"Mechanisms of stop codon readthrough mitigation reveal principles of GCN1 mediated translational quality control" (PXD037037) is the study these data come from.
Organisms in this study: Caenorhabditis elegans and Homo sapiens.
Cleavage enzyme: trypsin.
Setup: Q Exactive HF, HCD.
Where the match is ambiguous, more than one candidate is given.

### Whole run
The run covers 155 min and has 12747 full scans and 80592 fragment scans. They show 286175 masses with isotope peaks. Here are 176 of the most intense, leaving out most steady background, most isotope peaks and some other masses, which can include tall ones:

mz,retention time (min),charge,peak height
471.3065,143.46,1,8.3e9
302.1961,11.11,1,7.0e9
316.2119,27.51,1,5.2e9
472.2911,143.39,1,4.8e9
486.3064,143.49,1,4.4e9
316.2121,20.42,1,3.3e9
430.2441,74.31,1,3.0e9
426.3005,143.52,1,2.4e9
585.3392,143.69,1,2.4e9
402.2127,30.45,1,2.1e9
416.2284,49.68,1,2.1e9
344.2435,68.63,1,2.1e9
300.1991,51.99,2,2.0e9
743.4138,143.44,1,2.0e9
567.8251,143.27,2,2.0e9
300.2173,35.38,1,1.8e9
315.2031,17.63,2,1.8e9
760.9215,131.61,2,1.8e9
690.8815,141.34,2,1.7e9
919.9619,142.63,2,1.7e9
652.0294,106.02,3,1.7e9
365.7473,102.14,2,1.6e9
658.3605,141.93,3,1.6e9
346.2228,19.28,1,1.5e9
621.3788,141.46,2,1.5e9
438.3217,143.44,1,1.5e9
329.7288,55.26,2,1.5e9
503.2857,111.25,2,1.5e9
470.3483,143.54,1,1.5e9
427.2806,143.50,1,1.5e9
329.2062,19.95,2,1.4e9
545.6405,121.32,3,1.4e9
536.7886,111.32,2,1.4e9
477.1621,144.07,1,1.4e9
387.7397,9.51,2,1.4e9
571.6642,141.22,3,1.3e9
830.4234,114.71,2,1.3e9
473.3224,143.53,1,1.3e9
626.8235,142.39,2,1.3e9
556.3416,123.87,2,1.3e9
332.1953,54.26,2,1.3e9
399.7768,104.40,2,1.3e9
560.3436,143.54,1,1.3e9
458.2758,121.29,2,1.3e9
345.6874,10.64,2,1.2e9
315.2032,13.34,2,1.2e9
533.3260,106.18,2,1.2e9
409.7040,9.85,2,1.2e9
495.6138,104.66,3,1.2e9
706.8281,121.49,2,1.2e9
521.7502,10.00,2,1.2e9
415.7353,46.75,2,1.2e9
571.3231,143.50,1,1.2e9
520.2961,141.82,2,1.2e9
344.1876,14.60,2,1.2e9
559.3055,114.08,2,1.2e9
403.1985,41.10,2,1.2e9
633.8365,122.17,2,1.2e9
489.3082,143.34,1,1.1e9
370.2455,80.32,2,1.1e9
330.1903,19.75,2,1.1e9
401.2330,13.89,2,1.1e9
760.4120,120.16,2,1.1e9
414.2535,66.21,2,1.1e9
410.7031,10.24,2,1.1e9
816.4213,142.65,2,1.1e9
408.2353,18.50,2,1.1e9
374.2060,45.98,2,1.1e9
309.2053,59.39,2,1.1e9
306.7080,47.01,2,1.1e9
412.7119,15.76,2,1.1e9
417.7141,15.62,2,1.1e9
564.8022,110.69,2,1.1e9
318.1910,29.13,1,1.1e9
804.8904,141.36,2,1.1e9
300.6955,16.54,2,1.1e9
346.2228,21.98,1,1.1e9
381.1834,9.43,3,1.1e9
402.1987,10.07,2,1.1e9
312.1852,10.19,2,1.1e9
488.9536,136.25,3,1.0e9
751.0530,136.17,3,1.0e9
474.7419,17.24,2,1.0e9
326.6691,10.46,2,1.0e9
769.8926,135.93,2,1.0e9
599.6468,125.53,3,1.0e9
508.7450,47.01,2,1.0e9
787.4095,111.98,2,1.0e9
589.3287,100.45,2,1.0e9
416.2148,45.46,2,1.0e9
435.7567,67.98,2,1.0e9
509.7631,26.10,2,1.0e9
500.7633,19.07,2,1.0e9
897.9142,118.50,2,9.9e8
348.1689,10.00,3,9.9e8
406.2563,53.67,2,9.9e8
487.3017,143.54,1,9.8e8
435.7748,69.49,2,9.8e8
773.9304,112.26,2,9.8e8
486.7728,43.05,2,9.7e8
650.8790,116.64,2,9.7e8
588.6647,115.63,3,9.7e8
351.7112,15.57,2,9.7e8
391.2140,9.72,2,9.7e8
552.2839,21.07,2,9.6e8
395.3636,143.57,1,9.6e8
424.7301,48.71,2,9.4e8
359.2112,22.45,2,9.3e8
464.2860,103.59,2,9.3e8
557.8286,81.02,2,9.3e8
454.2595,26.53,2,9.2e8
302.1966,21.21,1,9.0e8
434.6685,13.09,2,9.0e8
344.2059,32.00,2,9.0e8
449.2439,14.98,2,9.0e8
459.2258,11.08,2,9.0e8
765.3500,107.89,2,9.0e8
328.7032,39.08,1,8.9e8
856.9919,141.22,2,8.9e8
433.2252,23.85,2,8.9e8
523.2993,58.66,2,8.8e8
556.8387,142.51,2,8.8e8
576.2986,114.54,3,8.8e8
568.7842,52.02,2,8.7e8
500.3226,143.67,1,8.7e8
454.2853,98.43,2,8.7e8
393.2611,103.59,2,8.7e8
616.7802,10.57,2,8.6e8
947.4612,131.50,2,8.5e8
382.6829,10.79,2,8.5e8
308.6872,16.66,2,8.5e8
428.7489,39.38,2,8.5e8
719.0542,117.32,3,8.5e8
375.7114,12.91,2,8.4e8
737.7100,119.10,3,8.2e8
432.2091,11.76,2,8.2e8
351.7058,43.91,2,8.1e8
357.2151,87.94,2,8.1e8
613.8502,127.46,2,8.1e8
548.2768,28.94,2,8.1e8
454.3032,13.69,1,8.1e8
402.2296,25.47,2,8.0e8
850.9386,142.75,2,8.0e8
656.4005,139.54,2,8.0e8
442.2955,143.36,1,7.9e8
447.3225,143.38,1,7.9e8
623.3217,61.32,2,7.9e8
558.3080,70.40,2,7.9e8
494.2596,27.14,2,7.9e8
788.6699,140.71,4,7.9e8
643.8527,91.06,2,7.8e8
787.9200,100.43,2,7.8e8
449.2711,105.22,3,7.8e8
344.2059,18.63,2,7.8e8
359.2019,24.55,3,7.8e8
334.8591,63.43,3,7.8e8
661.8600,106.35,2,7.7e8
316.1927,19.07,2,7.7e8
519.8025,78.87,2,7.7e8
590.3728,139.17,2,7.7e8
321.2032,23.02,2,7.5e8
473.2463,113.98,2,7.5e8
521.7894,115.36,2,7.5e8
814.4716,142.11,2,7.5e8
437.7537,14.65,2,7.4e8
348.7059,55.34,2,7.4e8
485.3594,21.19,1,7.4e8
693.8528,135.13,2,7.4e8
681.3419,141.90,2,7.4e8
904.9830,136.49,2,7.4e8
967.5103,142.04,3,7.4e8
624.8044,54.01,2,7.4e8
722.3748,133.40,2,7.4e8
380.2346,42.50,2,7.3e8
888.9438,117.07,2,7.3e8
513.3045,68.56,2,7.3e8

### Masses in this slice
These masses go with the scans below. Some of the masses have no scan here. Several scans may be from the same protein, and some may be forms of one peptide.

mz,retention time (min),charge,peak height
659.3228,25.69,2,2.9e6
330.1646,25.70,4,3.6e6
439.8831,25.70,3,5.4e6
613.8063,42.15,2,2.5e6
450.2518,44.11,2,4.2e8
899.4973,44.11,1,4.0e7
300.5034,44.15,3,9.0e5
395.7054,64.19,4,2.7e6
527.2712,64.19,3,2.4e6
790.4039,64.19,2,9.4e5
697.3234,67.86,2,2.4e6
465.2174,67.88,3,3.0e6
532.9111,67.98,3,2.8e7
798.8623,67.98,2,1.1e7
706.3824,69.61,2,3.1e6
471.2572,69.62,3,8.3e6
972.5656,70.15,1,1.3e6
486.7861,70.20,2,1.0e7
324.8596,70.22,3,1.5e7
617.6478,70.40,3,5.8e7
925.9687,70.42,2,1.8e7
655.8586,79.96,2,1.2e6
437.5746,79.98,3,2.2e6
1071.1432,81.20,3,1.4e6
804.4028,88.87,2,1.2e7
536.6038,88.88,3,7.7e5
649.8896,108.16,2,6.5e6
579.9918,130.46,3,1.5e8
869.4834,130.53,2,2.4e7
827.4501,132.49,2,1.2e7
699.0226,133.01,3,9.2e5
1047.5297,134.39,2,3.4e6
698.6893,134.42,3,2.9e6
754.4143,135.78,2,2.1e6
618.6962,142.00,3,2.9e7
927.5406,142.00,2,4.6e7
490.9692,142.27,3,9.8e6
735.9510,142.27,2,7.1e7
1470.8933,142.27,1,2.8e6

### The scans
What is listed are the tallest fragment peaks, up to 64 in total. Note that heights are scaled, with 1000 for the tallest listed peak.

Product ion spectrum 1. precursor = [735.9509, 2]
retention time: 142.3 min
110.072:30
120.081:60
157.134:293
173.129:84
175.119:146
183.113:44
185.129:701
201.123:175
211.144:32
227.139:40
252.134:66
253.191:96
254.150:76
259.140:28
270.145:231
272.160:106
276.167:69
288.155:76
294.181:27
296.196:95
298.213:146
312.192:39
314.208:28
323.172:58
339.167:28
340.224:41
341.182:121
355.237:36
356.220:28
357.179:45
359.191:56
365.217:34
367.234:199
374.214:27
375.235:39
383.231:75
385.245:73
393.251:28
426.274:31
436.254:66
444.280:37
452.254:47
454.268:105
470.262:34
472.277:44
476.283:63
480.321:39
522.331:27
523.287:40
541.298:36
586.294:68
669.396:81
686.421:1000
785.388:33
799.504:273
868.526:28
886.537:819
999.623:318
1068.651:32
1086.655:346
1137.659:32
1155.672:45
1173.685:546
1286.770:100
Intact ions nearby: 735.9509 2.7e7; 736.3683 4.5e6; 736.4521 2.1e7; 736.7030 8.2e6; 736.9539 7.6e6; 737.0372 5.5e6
Putative peptide: LALSSLSLPLTVTR (secure)
From: Mitochondrial carrier (mtch-1, H2KYJ5)
Annotation: 686.42 = y6, 886.54 = y8, 185.13 = b2, 1173.69 = y11, 1086.66 = y10, 999.62 = y9, 157.13 = a2, 799.50 = y7, 270.15 = internal-LSS-H2O, 367.23 = b4-H2O, 201.12 = internal-LS, 298.21 = b3, 175.12 = y1, 272.16 = internal-ALS, 454.27 = b5-H2O, 1286.77 = y12, 296.20 = internal-LSL-H2O, 173.13 = internal-LS-CO, 669.40 = y6-NH3, 254.15 = internal-ALS-H2O, 288.16 = internal-LSS, 385.25 = b4, 276.17 = y2, 476.28 = y4, 359.19 = internal-ALSS, 1155.67 = y11-H2O, 472.28 = b5, 183.11 = internal-LS-H2O, 312.19 = internal-PLT, 375.24 = y3, 444.28 = a5, 211.14 = internal-LP, 1068.65 = y10-H2O, 259.14 = y2-NH3, 314.21 = internal-LSL, 868.53 = y8-H2O, 294.18 = internal-PLT-H2O

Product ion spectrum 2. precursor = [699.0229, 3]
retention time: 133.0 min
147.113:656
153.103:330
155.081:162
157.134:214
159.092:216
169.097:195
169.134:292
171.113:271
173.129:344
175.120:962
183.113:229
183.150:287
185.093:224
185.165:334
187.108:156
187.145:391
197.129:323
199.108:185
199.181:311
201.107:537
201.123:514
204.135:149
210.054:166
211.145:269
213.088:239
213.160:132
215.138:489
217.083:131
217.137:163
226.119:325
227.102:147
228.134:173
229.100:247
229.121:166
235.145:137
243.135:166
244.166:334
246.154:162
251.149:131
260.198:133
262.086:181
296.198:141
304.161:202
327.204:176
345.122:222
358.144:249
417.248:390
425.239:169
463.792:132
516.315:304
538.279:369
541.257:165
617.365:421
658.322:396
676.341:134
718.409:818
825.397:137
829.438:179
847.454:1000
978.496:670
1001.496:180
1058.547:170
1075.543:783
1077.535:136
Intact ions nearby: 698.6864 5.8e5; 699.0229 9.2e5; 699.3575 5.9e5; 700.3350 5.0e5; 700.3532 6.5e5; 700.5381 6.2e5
Putative peptide: LTVNM[Oxidation]TIETPMETTVLER isolated at M+1 (secure)
From: Vitellogenin-6 (vit-6, P18948)
Annotation: 847.45 = y7, 175.12 = y1, 718.41 = y6, 1075.54 = y9, 978.50 = y8, 201.11 = internal-PM-CO, 201.12 = internal-TV, 215.14 = b2, 617.37 = y5, 658.32 = b6-H2O, 187.15 = a2, 417.25 = y3, 538.28 = y9²⁺, 173.13 = internal-TV-CO, 185.17 = internal-VL-CO, 197.13 = b2-H2O, 516.32 = y4, 171.11 = internal-TP-CO, 358.14 = internal-PME, 229.10 = internal-PM, 183.11 = internal-TV-H2O, 304.16 = y2, 199.11 = internal-TP, 262.09 = internal-NM[Oxidation], 1001.50 = b9-H2O, 829.44 = y7-H2O, 243.14 = internal-IE, 296.20 = b3-H2O, 825.40 = y14-NH3²⁺, 676.34 = b6, 213.16 = internal-VL

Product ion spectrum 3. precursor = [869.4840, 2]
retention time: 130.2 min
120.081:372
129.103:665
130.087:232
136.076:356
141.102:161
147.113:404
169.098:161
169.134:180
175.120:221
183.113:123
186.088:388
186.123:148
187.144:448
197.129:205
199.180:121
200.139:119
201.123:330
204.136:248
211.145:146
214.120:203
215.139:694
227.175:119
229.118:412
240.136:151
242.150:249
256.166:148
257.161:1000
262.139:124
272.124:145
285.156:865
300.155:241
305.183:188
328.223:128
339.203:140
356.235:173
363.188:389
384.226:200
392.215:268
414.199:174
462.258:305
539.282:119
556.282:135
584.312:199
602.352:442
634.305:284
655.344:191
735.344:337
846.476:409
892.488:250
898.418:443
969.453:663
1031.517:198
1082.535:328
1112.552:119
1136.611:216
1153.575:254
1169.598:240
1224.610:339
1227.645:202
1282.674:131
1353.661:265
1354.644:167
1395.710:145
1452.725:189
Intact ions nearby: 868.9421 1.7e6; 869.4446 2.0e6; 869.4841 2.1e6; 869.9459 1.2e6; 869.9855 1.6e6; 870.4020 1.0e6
Putative peptide: TLIQLGHEPFPLSTGK (secure)
From: Mitochondrial carrier (mtch-1, H2KYJ5)
Annotation: 215.14 = b2, 129.10 = y1-H2O, 187.14 = a2, 602.35 = y6, 846.48 = y8, 147.11 = y1, 120.08 = F immonium, 392.22 = y4, 892.49 = b8, 204.14 = y2, 1169.60 = y11, 130.09 = y1-NH3, 1136.61 = b10, 197.13 = b2-H2O, 305.18 = y3, 186.12 = y2-H2O, 1282.67 = y12, 328.22 = b3

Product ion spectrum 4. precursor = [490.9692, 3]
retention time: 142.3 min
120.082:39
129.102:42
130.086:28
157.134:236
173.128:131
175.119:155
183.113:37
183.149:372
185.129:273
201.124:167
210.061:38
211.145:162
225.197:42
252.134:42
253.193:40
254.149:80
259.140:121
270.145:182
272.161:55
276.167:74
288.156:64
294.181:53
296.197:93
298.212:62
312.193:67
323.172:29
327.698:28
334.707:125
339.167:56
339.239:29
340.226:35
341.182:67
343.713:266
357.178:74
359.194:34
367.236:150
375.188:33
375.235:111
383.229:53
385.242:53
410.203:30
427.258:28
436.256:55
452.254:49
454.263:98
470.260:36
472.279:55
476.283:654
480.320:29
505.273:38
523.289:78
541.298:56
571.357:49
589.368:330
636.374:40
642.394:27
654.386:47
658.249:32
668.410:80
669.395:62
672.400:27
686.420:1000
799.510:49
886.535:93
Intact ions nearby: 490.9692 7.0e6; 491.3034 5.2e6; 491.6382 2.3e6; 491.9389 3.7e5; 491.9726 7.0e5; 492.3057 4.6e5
Same neutral mass as scan 1, in a different charge state and at about the same time. Recurring here: scan 1's b5, y1, y2, y3, y4, y6, y7 and y8.
Putative peptide: LALSSLSLPLTVTR (secure)
From: Mitochondrial carrier (mtch-1, H2KYJ5)
Annotation: 686.42 = y6, 476.28 = y4, 183.15 = internal-LP-CO, 589.37 = y5, 185.13 = b2, 343.71 = y6²⁺, 157.13 = a2, 270.15 = internal-LSS-H2O, 201.12 = internal-LS, 211.15 = internal-LP, 175.12 = y1, 367.24 = b4-H2O, 173.13 = internal-LS-CO, 334.71 = y6-H2O²⁺, 259.14 = y2-NH3, 375.24 = y3, 454.26 = b5-H2O, 886.54 = y8, 254.15 = internal-ALS-H2O, 668.41 = y6-H2O, 276.17 = y2, 312.19 = internal-PLT, 288.16 = internal-LSS, 298.21 = b3, 669.40 = y6-NH3, 472.28 = b5, 272.16 = internal-ALS, 385.24 = b4, 294.18 = internal-PLT-H2O, 799.51 = y7, 571.36 = y5-H2O, 654.39 = b7-H2O, 183.11 = internal-LS-H2O, 359.19 = internal-ALSS, 375.19 = internal-SSLS, 672.40 = b7

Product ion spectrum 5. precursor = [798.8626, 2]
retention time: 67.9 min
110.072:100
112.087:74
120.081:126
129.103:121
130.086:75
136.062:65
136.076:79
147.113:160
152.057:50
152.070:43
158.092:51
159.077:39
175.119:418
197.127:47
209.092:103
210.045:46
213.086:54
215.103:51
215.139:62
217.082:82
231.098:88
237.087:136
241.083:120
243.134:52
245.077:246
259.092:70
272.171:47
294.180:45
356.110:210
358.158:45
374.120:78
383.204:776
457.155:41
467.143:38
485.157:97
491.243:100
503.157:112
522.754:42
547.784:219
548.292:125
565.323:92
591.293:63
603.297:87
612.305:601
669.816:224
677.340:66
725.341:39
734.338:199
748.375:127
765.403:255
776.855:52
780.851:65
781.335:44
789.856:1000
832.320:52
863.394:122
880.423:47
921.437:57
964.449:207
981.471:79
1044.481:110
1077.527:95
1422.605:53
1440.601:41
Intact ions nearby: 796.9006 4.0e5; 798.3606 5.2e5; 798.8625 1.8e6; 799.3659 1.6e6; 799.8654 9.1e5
Putative peptide: EEDELTDAESFRR (secure)
From: Mitochondrial carrier (mtch-1, H2KYJ5)
Annotation: 789.86 = prec-H2O²⁺, 383.20 = y6²⁺, 612.31 = y10²⁺, 175.12 = y1, 765.40 = y6, 245.08 = internal-ED, 669.82 = y11²⁺, 547.78 = y9²⁺, 356.11 = b3-H2O, 964.45 = y8-NH3, 734.34 = y12²⁺, 748.38 = y6-NH3, 120.08 = F immonium, 548.29 = y4-NH3, 863.39 = y7-NH3, 241.08 = b2-H2O, 503.16 = b4, 491.24 = y8²⁺, 485.16 = b4-H2O, 1077.53 = y9-NH3, 565.32 = y4, 231.10 = a2, 603.30 = y10-H2O²⁺, 217.08 = internal-TD, 981.47 = y8, 374.12 = b3, 112.09 = R-NH3 immonium, 259.09 = b2, 677.34 = y5-NH3, 215.14 = internal-LT, 1422.61 = b12, 243.13 = internal-EL, 832.32 = b7, 158.09 = y1-NH3, 197.13 = internal-LT-H2O, 880.42 = y7, 358.16 = internal-DEL, 725.34 = y12-H2O²⁺

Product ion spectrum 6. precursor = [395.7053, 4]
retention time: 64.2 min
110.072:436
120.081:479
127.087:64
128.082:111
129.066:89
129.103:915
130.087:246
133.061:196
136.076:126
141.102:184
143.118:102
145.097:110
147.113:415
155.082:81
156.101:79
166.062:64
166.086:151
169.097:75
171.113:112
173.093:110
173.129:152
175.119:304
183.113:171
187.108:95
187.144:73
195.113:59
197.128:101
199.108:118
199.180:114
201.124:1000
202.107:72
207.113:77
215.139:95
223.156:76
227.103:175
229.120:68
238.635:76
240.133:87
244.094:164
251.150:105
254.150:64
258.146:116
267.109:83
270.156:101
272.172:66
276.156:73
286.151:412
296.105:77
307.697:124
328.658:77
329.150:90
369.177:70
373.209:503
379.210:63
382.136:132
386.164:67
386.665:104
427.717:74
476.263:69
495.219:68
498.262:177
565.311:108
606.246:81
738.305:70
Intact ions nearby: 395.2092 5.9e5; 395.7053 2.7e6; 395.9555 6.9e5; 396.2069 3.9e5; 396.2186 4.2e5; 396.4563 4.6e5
Putative peptide: DLDQIHEDLKPEK (secure)
From: Zinc finger protein 593 homolog (znf-593, Q9U239)
Annotation: 201.12 = a2, 129.10 = y1-H2O, 373.21 = y3, 110.07 = H immonium, 147.11 = y1, 130.09 = y1-NH3, 498.26 = y8²⁺, 382.14 = internal-HED, 307.70 = y5²⁺, 258.15 = y2-H2O, 187.11 = y3²⁺, 276.16 = y2, 229.12 = b2, 495.22 = internal-IHED, 379.21 = internal-QIH

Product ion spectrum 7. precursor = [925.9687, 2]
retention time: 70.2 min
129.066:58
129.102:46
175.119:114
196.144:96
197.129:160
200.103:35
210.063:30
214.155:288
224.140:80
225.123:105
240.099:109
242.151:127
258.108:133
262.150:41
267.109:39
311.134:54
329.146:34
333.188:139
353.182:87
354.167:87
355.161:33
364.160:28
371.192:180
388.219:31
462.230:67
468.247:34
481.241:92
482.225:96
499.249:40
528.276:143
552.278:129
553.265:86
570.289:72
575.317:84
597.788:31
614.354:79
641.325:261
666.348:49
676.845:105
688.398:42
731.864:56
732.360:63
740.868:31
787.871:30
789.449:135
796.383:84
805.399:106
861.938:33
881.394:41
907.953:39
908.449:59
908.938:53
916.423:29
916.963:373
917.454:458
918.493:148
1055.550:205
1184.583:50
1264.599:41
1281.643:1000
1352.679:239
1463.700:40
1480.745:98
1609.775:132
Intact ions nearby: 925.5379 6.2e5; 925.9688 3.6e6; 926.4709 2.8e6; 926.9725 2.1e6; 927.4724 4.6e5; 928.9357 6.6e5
Putative peptide: QIEQAPEHETLLEASR (secure)
From: Vitellogenin-6 (vit-6, P18948)
Annotation: 1281.64 = y11, 917.45 = prec-NH3²⁺, 916.96 = prec-H2O²⁺, 214.16 = a2, 641.33 = y11²⁺, 1352.68 = y12, 1055.55 = y9, 371.19 = b3, 918.49 = y8, 528.28 = y9²⁺, 333.19 = y3, 789.45 = y7, 258.11 = internal-EQ, 1609.78 = y14, 552.28 = b5-H2O, 242.15 = b2, 175.12 = y1, 240.10 = internal-EQ-H2O, 805.40 = y14²⁺, 225.12 = b2-NH3, 676.85 = y12²⁺, 1480.75 = y13, 482.23 = b4-NH3, 481.24 = b4-H2O, 354.17 = b3-NH3, 353.18 = b3-H2O, 553.27 = b5-NH3, 796.38 = b7, 575.32 = y5, 224.14 = b2-H2O, 570.29 = b5, 462.23 = y4, 732.36 = y13-NH3²⁺, 731.86 = y13-H2O²⁺, 311.13 = internal-EQA-H2O, 1184.58 = y10, 688.40 = y6, 262.15 = y2, 1264.60 = y11-NH3, 499.25 = b4, 1463.70 = y13-NH3, 267.11 = internal-EH, 200.10 = internal-QA, 329.15 = internal-EQA, 861.94 = y15²⁺, 740.87 = y13²⁺, 916.42 = b8-NH3, 364.16 = internal-PEH

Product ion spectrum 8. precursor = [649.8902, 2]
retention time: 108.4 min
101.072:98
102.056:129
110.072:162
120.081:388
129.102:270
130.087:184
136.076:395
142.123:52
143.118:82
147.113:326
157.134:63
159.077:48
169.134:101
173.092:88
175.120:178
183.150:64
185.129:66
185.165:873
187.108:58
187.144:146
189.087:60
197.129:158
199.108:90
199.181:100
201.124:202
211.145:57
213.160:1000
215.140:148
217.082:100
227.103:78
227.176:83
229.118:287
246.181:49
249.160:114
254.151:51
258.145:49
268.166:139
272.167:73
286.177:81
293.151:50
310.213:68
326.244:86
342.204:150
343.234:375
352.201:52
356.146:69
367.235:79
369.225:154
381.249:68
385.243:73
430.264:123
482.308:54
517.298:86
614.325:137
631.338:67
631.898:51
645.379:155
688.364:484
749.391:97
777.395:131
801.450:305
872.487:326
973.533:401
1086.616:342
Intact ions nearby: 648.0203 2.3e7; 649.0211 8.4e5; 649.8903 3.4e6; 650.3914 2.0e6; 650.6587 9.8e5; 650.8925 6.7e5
Putative peptide: VLLTALGNSSPVK (secure)
From: Peptidase M16 N-terminal domain-containing protein (ucr-2.2, Q22370)
Annotation: 213.16 = b2, 185.17 = a2, 688.36 = y7, 973.53 = y10, 343.23 = y3, 1086.62 = y11, 872.49 = y9, 147.11 = y1, 801.45 = y8, 129.10 = y1-H2O, 130.09 = y1-NH3, 197.13 = internal-PV, 215.14 = internal-LT, 187.14 = internal-LT-CO, 268.17 = internal-LTA-H2O, 430.26 = y4, 169.13 = internal-PV-CO, 199.18 = internal-LL-CO, 173.09 = internal-TA, 326.24 = b3, 517.30 = y5, 227.18 = internal-LL, 286.18 = internal-LTA, 631.34 = y6, 185.13 = internal-AL, 157.13 = internal-AL-CO, 246.18 = y2

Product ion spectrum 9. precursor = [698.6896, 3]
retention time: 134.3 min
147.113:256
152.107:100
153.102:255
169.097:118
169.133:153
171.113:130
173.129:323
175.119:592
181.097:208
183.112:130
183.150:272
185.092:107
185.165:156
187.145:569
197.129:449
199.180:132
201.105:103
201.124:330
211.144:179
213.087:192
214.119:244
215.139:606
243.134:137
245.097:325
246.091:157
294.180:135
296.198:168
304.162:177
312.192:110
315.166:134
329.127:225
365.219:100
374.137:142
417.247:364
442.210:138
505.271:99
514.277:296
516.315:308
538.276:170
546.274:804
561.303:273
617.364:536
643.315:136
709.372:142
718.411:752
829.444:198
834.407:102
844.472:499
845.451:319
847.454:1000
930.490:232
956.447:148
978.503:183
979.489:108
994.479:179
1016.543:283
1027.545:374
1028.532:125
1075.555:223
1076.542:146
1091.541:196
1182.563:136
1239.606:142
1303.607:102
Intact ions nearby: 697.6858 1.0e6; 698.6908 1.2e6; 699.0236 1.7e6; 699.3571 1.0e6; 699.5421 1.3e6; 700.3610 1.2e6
Putative peptide: LTVNMTIETPM[Oxidation]ETTVLER (probable); or LTVNM[Oxidation]TIETPMETTVLER (outside chance)
The fragments leave the site open.
From: Vitellogenin-6 (vit-6, P18948)
Annotation (first sequence): 847.45 = y7, 546.27 = y9²⁺, 718.41 = y6, 215.14 = b2, 175.12 = y1, 187.15 = a2, 617.36 = y5, 197.13 = b2-H2O, 1027.55 = y9-CH4SO, 417.25 = y3, 201.12 = internal-TV, 245.10 = internal-PM[Oxidation], 173.13 = internal-TV-CO, 516.32 = y4, 514.28 = y9-CH4SO²⁺, 214.12 = internal-VN, 930.49 = y8-CH4SO, 829.44 = y7-H2O, 1091.54 = y9, 304.16 = y2, 296.20 = b3-H2O, 246.09 = internal-NM, 374.14 = internal-PM[Oxidation]E, 243.13 = internal-IE, 643.32 = b6-NH3, 315.17 = internal-TVN, 183.11 = internal-TV-H2O

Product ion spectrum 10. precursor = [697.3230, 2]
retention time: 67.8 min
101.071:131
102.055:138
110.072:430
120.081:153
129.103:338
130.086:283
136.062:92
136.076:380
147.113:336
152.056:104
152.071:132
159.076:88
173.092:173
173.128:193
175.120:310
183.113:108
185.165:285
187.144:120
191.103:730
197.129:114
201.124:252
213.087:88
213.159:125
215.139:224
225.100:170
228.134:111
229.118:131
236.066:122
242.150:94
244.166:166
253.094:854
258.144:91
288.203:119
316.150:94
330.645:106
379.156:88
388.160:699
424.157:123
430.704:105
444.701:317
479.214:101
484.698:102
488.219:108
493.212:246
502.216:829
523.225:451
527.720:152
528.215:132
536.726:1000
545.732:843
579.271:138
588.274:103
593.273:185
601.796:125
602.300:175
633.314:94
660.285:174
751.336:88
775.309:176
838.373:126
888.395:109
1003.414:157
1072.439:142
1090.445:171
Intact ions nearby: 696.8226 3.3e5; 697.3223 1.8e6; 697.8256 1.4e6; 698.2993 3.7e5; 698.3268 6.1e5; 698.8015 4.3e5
Putative peptide: DHGNVHDLDSLTA (secure)
From: Putative phospholipase B-like 2 (F09B12.3, O62146)
Annotation: 536.73 = b10-H2O²⁺, 253.09 = b2, 545.73 = b10²⁺, 502.22 = b9²⁺, 191.10 = y2, 388.16 = b7²⁺, 523.23 = b5, 110.07 = H immonium, 444.70 = b8²⁺, 201.12 = internal-SL, 493.21 = b9-H2O²⁺, 215.14 = internal-LT, 173.13 = internal-SL-CO, 593.27 = b11-H2O²⁺, 775.31 = b7, 660.29 = b6, 173.09 = y2-H2O, 1090.45 = b10, 225.10 = a2, 1003.41 = b9, 1072.44 = b10-H2O, 229.12 = internal-DL, 424.16 = b4, 187.14 = internal-LT-CO, 197.13 = internal-LT-H2O, 888.40 = b8, 183.11 = internal-SL-H2O, 330.65 = b6²⁺, 316.15 = internal-LDS, 379.16 = b7-H2O²⁺

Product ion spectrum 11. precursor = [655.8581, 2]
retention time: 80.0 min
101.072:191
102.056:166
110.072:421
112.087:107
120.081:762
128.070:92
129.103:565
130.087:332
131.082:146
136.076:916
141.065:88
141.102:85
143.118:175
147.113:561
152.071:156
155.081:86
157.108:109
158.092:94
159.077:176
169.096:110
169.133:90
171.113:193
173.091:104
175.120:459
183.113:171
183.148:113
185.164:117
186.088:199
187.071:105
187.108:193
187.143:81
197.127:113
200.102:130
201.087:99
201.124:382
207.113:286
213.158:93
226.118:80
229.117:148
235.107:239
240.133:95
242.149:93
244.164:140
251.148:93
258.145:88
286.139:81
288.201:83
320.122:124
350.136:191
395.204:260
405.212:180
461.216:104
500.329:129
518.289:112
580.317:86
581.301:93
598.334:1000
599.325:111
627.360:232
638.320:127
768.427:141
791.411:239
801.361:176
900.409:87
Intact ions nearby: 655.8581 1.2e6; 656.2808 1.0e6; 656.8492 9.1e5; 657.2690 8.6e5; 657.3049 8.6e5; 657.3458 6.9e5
Putative peptide: LDGSGILHISGNK (secure)
From: SHSP domain-containing protein (hsp-12.3, Q20164)
Annotation: 129.10 = y1-H2O, 147.11 = y1, 110.07 = H immonium, 201.12 = a2, 130.09 = y1-NH3, 395.20 = internal-HISG, 405.21 = y4, 229.12 = b2, 768.43 = y7, 638.32 = y6-NH3, 518.29 = y5, 599.33 = y12²⁺, 258.15 = a3, 286.14 = b3

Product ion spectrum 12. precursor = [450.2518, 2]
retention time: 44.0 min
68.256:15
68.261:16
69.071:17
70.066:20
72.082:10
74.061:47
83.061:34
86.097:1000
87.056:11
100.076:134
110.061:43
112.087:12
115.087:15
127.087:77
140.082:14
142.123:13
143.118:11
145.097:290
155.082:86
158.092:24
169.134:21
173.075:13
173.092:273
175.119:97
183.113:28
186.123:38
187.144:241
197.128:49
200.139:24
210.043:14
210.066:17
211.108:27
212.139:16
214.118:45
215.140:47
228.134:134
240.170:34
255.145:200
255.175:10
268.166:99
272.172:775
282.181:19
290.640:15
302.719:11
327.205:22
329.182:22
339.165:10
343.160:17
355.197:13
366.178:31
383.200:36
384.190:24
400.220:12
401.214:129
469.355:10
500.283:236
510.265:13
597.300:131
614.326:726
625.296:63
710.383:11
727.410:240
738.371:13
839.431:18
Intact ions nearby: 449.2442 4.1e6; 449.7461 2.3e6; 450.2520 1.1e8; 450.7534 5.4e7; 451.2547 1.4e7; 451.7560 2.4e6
Putative peptide: ATINVEPR (secure)
From: Vitellogenin-6 (vit-6, P18948)
Annotation: 86.10 = L/I immonium, 272.17 = y2, 614.33 = y5, 145.10 = a2, 173.09 = b2, 187.14 = internal-TI-CO, 727.41 = y6, 500.28 = y4, 255.15 = y2-NH3, 228.13 = internal-IN, 597.30 = y5-NH3, 401.21 = y3, 268.17 = b3-H2O, 175.12 = y1, 155.08 = b2-H2O, 197.13 = internal-TI-H2O, 74.06 = T immonium, 215.14 = internal-TI, 214.12 = internal-NV, 186.12 = internal-NV-CO, 383.20 = y3-H2O, 200.14 = internal-IN-CO, 158.09 = y1-NH3, 384.19 = y3-NH3, 329.18 = internal-TIN, 327.21 = internal-INV, 70.07 = P immonium, 343.16 = internal-NVE, 112.09 = R-NH3 immonium, 400.22 = b4, 710.38 = y6-NH3, 87.06 = N immonium, 72.08 = V immonium

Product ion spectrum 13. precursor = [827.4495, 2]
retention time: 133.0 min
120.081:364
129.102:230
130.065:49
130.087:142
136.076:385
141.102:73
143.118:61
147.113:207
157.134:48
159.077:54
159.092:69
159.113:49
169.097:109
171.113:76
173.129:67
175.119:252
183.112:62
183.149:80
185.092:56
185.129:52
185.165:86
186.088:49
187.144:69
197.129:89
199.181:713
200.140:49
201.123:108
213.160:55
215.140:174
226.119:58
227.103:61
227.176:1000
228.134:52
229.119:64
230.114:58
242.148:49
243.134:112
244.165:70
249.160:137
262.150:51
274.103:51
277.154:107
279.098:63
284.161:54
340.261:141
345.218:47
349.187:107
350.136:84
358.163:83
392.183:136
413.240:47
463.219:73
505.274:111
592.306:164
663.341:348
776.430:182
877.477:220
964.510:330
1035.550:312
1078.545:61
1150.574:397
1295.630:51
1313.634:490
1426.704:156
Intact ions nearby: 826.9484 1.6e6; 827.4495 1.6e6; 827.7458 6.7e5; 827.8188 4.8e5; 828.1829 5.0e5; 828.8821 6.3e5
Putative peptide: SLPVHNKTSGEVLGSK isolated at M+1 (outside chance)
From: Spermatogenesis-associated protein 31D1 (SPATA31D1, Q6ZQQ2, Homo sapiens), if the peptide is right
Annotation: 1150.57 = b11, 964.51 = b9, 129.10 = y1-H2O, 877.48 = b8, 147.11 = y1, 776.43 = b7, 130.09 = y1-NH3, 201.12 = b2, 173.13 = a2, 183.11 = b2-H2O

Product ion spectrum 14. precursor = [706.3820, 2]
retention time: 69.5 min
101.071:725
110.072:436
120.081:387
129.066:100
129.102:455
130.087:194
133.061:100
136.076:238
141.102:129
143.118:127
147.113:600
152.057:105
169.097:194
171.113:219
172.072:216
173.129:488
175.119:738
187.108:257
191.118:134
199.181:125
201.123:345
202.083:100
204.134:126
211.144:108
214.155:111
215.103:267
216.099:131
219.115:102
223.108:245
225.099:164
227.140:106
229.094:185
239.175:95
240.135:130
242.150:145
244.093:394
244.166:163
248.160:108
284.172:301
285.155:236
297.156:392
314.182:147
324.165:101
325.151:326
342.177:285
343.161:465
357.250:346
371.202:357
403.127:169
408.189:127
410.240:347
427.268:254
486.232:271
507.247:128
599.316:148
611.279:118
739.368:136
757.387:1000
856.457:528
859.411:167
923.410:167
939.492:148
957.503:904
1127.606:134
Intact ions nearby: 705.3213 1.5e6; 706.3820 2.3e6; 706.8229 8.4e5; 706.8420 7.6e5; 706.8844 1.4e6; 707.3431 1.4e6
Putative peptide: LGNGLTVGTIDSHK (secure)
From: Peptidase M16 N-terminal domain-containing protein (ucr-2.2, Q22370)
Annotation: 757.39 = y7, 957.50 = y9, 147.11 = y1, 856.46 = y8, 129.10 = y1-H2O, 110.07 = H immonium, 371.20 = y3, 325.15 = b4-NH3, 284.17 = y2, 342.18 = b4, 486.23 = y4, 285.16 = b3, 171.11 = b2, 130.09 = y1-NH3, 229.09 = internal-GNG, 939.49 = y9-H2O, 599.32 = y5, 314.18 = a4, 739.37 = y7-H2O, 1127.61 = y11, 143.12 = a2, 324.17 = b4-H2O

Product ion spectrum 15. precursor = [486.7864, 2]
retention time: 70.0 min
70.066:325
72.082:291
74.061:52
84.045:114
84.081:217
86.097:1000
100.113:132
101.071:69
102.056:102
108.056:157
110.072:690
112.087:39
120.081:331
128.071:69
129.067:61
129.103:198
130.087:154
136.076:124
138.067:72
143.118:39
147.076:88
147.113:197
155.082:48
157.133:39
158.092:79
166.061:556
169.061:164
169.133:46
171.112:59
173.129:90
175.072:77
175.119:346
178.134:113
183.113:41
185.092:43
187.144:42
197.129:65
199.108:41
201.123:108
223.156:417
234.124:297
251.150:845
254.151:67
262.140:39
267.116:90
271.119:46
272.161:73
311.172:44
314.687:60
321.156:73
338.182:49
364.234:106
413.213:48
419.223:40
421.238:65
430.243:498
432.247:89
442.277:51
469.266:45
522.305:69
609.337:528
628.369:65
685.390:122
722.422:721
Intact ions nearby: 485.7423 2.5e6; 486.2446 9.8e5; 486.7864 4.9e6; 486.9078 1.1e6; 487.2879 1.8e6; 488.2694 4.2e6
Putative peptide: IHLSALYR (secure)
From: Vitellogenin-6 (vit-6, P18948)
Annotation: 86.10 = L/I immonium, 251.15 = b2, 722.42 = y6, 110.07 = H immonium, 609.34 = y5, 430.24 = y7²⁺, 223.16 = a2, 175.12 = y1, 136.08 = Y immonium, 201.12 = internal-LS, 364.23 = b3, 173.13 = internal-LS-CO, 158.09 = y1-NH3, 272.16 = internal-LSA, 321.16 = y2-NH3, 522.31 = b5, 254.15 = internal-LSA-H2O, 421.24 = y7-H2O²⁺, 338.18 = y2, 183.11 = internal-LS-H2O, 112.09 = R-NH3 immonium

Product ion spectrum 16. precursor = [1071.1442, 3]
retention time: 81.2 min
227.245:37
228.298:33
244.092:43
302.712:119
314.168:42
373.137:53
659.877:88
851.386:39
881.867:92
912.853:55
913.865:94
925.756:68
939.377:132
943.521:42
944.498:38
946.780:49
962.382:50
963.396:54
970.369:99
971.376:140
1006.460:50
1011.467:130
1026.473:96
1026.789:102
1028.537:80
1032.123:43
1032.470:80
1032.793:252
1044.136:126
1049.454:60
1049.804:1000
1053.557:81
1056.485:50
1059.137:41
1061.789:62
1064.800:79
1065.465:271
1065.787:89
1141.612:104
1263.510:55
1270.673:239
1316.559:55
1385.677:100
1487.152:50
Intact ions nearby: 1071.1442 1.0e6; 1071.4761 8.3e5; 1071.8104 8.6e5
Putative peptide: DQEM[Oxidation]NYEESRREQDDEPTEQVAIVER (probable)
From: Vitellogenin-6 (vit-6, P18948)
Annotation: 1049.80 = prec-CH4SO³⁺, 1065.47 = prec-NH3³⁺, 1032.79 = y25³⁺, 1270.67 = y11, 971.38 = b15²⁺, 1141.61 = y10, 1385.68 = y12, 913.87 = b14²⁺, 1263.51 = b20²⁺, 373.14 = b3, 962.38 = b15-H2O²⁺, 244.09 = b2, 943.52 = y8

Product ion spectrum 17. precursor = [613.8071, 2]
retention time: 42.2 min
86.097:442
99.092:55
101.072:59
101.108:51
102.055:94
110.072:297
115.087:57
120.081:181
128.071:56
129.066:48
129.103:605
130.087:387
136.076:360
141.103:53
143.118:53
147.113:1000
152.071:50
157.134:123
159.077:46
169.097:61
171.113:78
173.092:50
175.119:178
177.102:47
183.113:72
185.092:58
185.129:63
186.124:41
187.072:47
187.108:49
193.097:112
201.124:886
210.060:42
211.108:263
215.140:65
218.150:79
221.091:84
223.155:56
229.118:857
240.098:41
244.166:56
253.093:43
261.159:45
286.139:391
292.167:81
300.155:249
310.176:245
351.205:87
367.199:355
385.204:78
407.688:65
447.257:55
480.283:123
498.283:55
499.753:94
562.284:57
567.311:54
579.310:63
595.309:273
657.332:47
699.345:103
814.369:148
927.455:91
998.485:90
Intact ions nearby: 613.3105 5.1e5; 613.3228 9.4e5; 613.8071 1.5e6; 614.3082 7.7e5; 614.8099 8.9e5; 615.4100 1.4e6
Putative peptide: [Acetyl]-SVAIDHDQTAK (secure)
From: SHSP domain-containing protein (hsp-12.3, Q20164)
Annotation: 147.11 = y1, 201.12 = a2, 229.12 = b2, 129.10 = y1-H2O, 86.10 = L/I immonium, 130.09 = y1-NH3, 110.07 = H immonium, 211.11 = b2-H2O, 300.16 = b3, 814.37 = y7, 157.13 = internal-AI-CO, 699.35 = y6, 102.06 = a1, 499.75 = y9²⁺, 927.46 = y8, 998.49 = y9, 218.15 = y2, 171.11 = internal-VA, 407.69 = y7²⁺, 185.13 = internal-AI, 101.07 = Q immonium, 562.28 = y5, 447.26 = y4, 143.12 = internal-VA-CO, 101.11 = K immonium, 173.09 = internal-TA, 253.09 = internal-DH

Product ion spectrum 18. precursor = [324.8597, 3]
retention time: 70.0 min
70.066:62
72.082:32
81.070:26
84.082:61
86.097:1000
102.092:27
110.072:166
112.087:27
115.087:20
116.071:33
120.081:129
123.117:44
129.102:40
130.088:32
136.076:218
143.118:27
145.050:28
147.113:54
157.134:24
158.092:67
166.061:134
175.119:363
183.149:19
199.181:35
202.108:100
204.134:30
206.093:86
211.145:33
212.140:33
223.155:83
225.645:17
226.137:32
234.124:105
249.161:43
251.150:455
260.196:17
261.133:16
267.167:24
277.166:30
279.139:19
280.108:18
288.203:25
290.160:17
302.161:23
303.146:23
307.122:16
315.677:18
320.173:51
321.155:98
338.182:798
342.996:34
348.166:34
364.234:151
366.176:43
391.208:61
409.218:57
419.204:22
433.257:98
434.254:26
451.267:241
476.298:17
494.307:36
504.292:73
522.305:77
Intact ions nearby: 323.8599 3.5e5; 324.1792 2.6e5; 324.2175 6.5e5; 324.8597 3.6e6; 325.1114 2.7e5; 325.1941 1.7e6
Same neutral mass as scan 15, in a different charge state and at about the same time. The peaks in common include scan 15's b2, b3, b5, y1 and y2.
Putative peptide: IHLSALYR (secure)
From: Vitellogenin-6 (vit-6, P18948)
Annotation: 86.10 = L/I immonium, 338.18 = y2, 251.15 = b2, 175.12 = y1, 451.27 = b4, 136.08 = Y immonium, 110.07 = H immonium, 364.23 = b3, 433.26 = b4-H2O, 321.16 = y2-NH3, 223.16 = a2, 522.31 = b5, 504.29 = b5-H2O, 158.09 = y1-NH3, 409.22 = internal-HLSA, 320.17 = y2-H2O, 494.31 = a5, 226.14 = b4²⁺, 112.09 = R-NH3 immonium

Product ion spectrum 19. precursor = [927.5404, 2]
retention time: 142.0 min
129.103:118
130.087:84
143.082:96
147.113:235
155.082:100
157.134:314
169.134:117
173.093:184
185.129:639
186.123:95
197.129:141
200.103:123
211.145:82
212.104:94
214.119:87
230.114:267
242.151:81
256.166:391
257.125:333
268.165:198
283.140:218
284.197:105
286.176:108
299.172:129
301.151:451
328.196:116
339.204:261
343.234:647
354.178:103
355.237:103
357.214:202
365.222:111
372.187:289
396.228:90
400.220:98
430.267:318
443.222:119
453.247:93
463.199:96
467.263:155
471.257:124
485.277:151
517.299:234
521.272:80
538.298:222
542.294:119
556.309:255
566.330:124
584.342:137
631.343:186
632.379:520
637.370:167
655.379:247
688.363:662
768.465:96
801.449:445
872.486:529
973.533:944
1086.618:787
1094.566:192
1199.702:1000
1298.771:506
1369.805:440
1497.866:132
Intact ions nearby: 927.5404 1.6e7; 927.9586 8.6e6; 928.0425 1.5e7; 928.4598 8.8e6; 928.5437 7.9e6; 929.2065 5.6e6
Relative to scan 8, this peptide measures about 555.30 Da heavier. Recurring here: scan 8's y4, y5, y6, y7, y8, y9, y10 and y11. Moved by the same mass: scan 8's b2 to 768.47 (b8 here).
Putative peptide: ALATQAVLLTALGNSSPVK (secure)
From: Peptidase M16 N-terminal domain-containing protein (ucr-2.2, Q22370)
Annotation: 1199.70 = y12, 973.53 = y10, 1086.62 = y11, 688.36 = y7, 343.23 = y3, 185.13 = b2, 872.49 = y9, 1298.77 = y13, 301.15 = internal-ATQ, 801.45 = y8, 1369.81 = y14, 256.17 = b3, 430.27 = y4, 157.13 = a2, 372.19 = internal-ATQA, 230.11 = internal-TQ, 339.20 = b4-H2O, 556.31 = b6, 655.38 = b7, 147.11 = y1, 517.30 = y5, 538.30 = b6-H2O, 283.14 = internal-ATQ-H2O, 357.21 = b4, 268.17 = internal-LAT-H2O, 631.34 = y6, 173.09 = internal-AT, 637.37 = b7-H2O, 467.26 = b5-H2O, 485.28 = b5, 197.13 = internal-PV, 1497.87 = y15, 299.17 = internal-QAV, 200.10 = internal-QA, 129.10 = y1-H2O, 169.13 = internal-PV-CO, 286.18 = internal-LAT, 284.20 = internal-AVL, 155.08 = internal-AT-H2O, 400.22 = internal-TQAV, 768.47 = b8, 212.10 = internal-TQ-H2O, 130.09 = y1-NH3, 242.15 = internal-ALG

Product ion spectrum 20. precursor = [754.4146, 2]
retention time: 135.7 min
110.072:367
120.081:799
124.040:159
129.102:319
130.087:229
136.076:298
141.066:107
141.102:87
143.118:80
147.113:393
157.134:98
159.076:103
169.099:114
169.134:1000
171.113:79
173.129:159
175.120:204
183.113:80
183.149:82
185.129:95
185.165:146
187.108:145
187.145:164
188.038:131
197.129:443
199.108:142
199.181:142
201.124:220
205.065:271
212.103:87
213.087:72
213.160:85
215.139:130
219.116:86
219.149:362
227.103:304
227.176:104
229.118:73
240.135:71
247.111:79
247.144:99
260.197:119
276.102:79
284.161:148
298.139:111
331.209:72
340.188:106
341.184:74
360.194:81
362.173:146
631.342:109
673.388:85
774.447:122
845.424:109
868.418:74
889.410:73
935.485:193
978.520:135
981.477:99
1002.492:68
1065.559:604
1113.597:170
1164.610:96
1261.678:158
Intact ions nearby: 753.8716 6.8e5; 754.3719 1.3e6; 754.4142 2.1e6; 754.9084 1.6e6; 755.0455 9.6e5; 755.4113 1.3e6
Putative peptide: FVPVSGFTGENLIK (secure)
From: Tr-type G domain-containing protein (hbs-1, P90922)
Annotation: 120.08 = F immonium, 1065.56 = y10, 147.11 = y1, 219.15 = a2, 129.10 = y1-H2O, 130.09 = y1-NH3, 1261.68 = y12, 284.16 = internal-PVS, 978.52 = y9, 260.20 = y2, 631.34 = y12²⁺, 247.14 = b2, 1164.61 = y11, 673.39 = y6, 341.18 = internal-PVSG

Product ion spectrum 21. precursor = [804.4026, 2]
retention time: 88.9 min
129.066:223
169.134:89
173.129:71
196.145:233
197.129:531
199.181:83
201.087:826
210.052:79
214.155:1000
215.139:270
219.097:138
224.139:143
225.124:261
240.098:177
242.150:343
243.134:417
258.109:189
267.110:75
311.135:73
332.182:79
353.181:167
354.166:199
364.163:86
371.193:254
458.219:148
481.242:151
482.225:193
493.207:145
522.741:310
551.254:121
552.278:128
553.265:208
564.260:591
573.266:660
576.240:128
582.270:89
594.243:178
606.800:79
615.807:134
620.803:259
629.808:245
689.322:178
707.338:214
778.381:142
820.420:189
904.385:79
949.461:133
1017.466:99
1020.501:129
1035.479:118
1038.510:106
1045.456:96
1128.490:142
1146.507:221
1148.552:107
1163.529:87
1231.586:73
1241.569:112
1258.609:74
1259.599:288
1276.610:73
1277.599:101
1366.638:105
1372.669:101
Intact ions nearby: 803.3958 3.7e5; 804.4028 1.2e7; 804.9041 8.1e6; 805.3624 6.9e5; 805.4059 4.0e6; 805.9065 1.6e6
Relative to scan 7, the neutral mass is about 243.13 Da lighter. Shared peaks include that scan's b2 and b3. Shifted by that mass: scan 7's y4 to 219.10 (y2 here), y5 to 332.18 (y3 here), y11 to 1038.51 (y9 here), y14 to 1366.64 (y12 here).
Putative peptide: QIEQAPEHETLLEA (probable)
From: Vitellogenin-6 (vit-6, P18948)
Annotation: 214.16 = a2, 201.09 = y2-H2O, 573.27 = b10-H2O²⁺, 197.13 = internal-TL-H2O, 243.13 = internal-IE, 242.15 = b2, 522.74 = b9-H2O²⁺, 1259.60 = b11-NH3, 215.14 = internal-TL, 225.12 = b2-NH3, 371.19 = b3, 629.81 = b11-H2O²⁺, 1146.51 = b10-NH3, 707.34 = internal-PEHETL, 553.27 = b5-NH3, 354.17 = b3-NH3, 482.23 = b4-NH3, 258.11 = internal-EQ, 240.10 = internal-EQ-H2O, 353.18 = b3-H2O, 481.24 = b4-H2O, 458.22 = b8-H2O²⁺, 493.21 = internal-PEHE, 224.14 = b2-H2O, 219.10 = y2, 1020.50 = y9-H2O, 552.28 = b5-H2O, 1038.51 = y9, 1366.64 = y12, 1372.67 = b12-NH3, 1045.46 = b9-NH3, 582.27 = b10²⁺, 1163.53 = b10, 364.16 = internal-PEH, 332.18 = y3, 267.11 = internal-EH, 1258.61 = b11-H2O, 1276.61 = b11

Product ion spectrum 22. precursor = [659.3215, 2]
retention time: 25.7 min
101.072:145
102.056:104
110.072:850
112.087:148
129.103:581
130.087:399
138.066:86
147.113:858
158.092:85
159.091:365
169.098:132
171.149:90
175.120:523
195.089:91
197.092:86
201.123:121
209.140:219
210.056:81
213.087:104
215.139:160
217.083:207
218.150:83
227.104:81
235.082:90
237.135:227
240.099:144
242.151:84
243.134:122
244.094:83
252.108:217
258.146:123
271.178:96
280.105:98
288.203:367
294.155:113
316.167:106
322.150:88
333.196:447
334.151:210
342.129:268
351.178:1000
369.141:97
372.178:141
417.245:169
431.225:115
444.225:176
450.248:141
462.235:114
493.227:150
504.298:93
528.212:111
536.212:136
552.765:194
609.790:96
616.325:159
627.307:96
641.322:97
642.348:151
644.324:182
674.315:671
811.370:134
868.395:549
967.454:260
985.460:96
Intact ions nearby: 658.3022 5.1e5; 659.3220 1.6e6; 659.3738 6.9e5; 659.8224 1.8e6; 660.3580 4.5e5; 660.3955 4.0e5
Putative peptide: VNHVGHPDEWK (secure)
From: Putative phospholipase B-like 2 (F09B12.3, O62146)
Annotation: 351.18 = b3, 147.11 = y1, 110.07 = H immonium, 674.32 = y5, 129.10 = y1-H2O, 868.40 = y7, 333.20 = y2, 130.09 = y1-NH3, 159.09 = W immonium, 342.13 = internal-PDE, 967.45 = y8, 237.14 = internal-HV, 209.14 = internal-HV-CO, 252.11 = internal-NH, 334.15 = b3-NH3, 552.77 = y9²⁺, 644.32 = b6, 444.23 = y3-H2O, 493.23 = b9²⁺, 450.25 = b4, 811.37 = y6, 462.24 = y3, 294.16 = internal-HVG, 528.21 = internal-PDEW, 316.17 = y2-NH3, 102.06 = E immonium, 213.09 = internal-PD, 985.46 = b9, 609.79 = y10²⁺, 627.31 = b6-NH3, 195.09 = internal-GH, 197.09 = b2-NH3

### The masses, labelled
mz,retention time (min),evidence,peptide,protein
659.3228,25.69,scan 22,VNHVGHPDEWK,F09B12.3
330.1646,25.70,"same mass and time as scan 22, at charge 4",VNHVGHPDEWK,F09B12.3
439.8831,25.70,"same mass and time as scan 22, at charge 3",VNHVGHPDEWK,F09B12.3
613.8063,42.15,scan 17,[Acetyl]-SVAIDHDQTAK,hsp-12.3
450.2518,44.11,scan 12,ATINVEPR,vit-6
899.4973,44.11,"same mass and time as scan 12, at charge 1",ATINVEPR,vit-6
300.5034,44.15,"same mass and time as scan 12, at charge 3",ATINVEPR,vit-6
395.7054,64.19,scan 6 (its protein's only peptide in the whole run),DLDQIHEDLKPEK,znf-593 (rests on one peptide)
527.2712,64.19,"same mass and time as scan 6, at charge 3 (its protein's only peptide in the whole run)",DLDQIHEDLKPEK,znf-593 (rests on one peptide)
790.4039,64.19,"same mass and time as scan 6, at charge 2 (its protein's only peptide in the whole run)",DLDQIHEDLKPEK,znf-593 (rests on one peptide)
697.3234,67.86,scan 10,DHGNVHDLDSLTA,F09B12.3
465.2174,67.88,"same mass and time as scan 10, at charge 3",DHGNVHDLDSLTA,F09B12.3
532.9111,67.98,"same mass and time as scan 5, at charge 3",EEDELTDAESFRR,mtch-1
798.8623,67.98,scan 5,EEDELTDAESFRR,mtch-1
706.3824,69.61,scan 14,LGNGLTVGTIDSHK,ucr-2.2
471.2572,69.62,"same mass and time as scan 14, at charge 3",LGNGLTVGTIDSHK,ucr-2.2
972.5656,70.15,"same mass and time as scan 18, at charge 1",IHLSALYR,vit-6
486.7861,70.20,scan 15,IHLSALYR,vit-6
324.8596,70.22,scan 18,IHLSALYR,vit-6
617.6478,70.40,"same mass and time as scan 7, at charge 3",QIEQAPEHETLLEASR,vit-6
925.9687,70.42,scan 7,QIEQAPEHETLLEASR,vit-6
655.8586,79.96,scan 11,LDGSGILHISGNK,hsp-12.3
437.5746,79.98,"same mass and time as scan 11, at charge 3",LDGSGILHISGNK,hsp-12.3
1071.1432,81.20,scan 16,DQEM[Oxidation]NYEESRREQDDEPTEQVAIVER,vit-6
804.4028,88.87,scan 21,QIEQAPEHETLLEA,vit-6
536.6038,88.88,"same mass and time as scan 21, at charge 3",QIEQAPEHETLLEA,vit-6
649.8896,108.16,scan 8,VLLTALGNSSPVK,ucr-2.2
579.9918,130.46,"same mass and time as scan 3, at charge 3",TLIQLGHEPFPLSTGK,mtch-1
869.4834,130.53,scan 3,TLIQLGHEPFPLSTGK,mtch-1
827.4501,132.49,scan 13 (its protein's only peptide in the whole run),SLPVHNKTSGEVLGSK isolated at M+1 (only a guess),"SPATA31D1, if the peptide is right (rests on one peptide)"
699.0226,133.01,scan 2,LTVNM[Oxidation]TIETPMETTVLER isolated at M+1,vit-6
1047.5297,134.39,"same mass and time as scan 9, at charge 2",LTVNMTIETPM[Oxidation]ETTVLER (site uncertain),vit-6
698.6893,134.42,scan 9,LTVNMTIETPM[Oxidation]ETTVLER (site uncertain),vit-6
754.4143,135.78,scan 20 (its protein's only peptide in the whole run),FVPVSGFTGENLIK,hbs-1 (rests on one peptide)
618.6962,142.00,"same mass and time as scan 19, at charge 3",ALATQAVLLTALGNSSPVK,ucr-2.2
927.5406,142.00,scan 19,ALATQAVLLTALGNSSPVK,ucr-2.2
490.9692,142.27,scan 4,LALSSLSLPLTVTR,mtch-1
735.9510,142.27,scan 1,LALSSLSLPLTVTR,mtch-1
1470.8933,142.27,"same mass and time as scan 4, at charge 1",LALSSLSLPLTVTR,mtch-1

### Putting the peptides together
- Scans 1, 3, 4 and 5: 3 peptides of Mitochondrial carrier (mtch-1, H2KYJ5). These scans cover residues 28-57 and 130-142 of its 342 residues.
- Scans 2, 7, 9, 12, 15, 16, 18 and 21: 6 peptides of Vitellogenin-6 (vit-6, P18948). These scans cover residues 1205-1220, 1275-1282, 1285-1302, 1465-1472 and 1539-1564 of its 1651 residues.
- Scans 8, 14 and 19: 3 peptides of Peptidase M16 N-terminal domain-containing protein (ucr-2.2, Q22370). These scans cover residues 27-40 and 266-284 of its 422 residues.
- Scans 10 and 22: 2 peptides of Putative phospholipase B-like 2 (F09B12.3, O62146). These scans cover residues 453-465 and 558-568 of its 582 residues.
- Scans 11 and 17: 2 peptides of SHSP domain-containing protein (hsp-12.3, Q20164). These scans cover residues 2-12 and 95-107 of its 109 residues.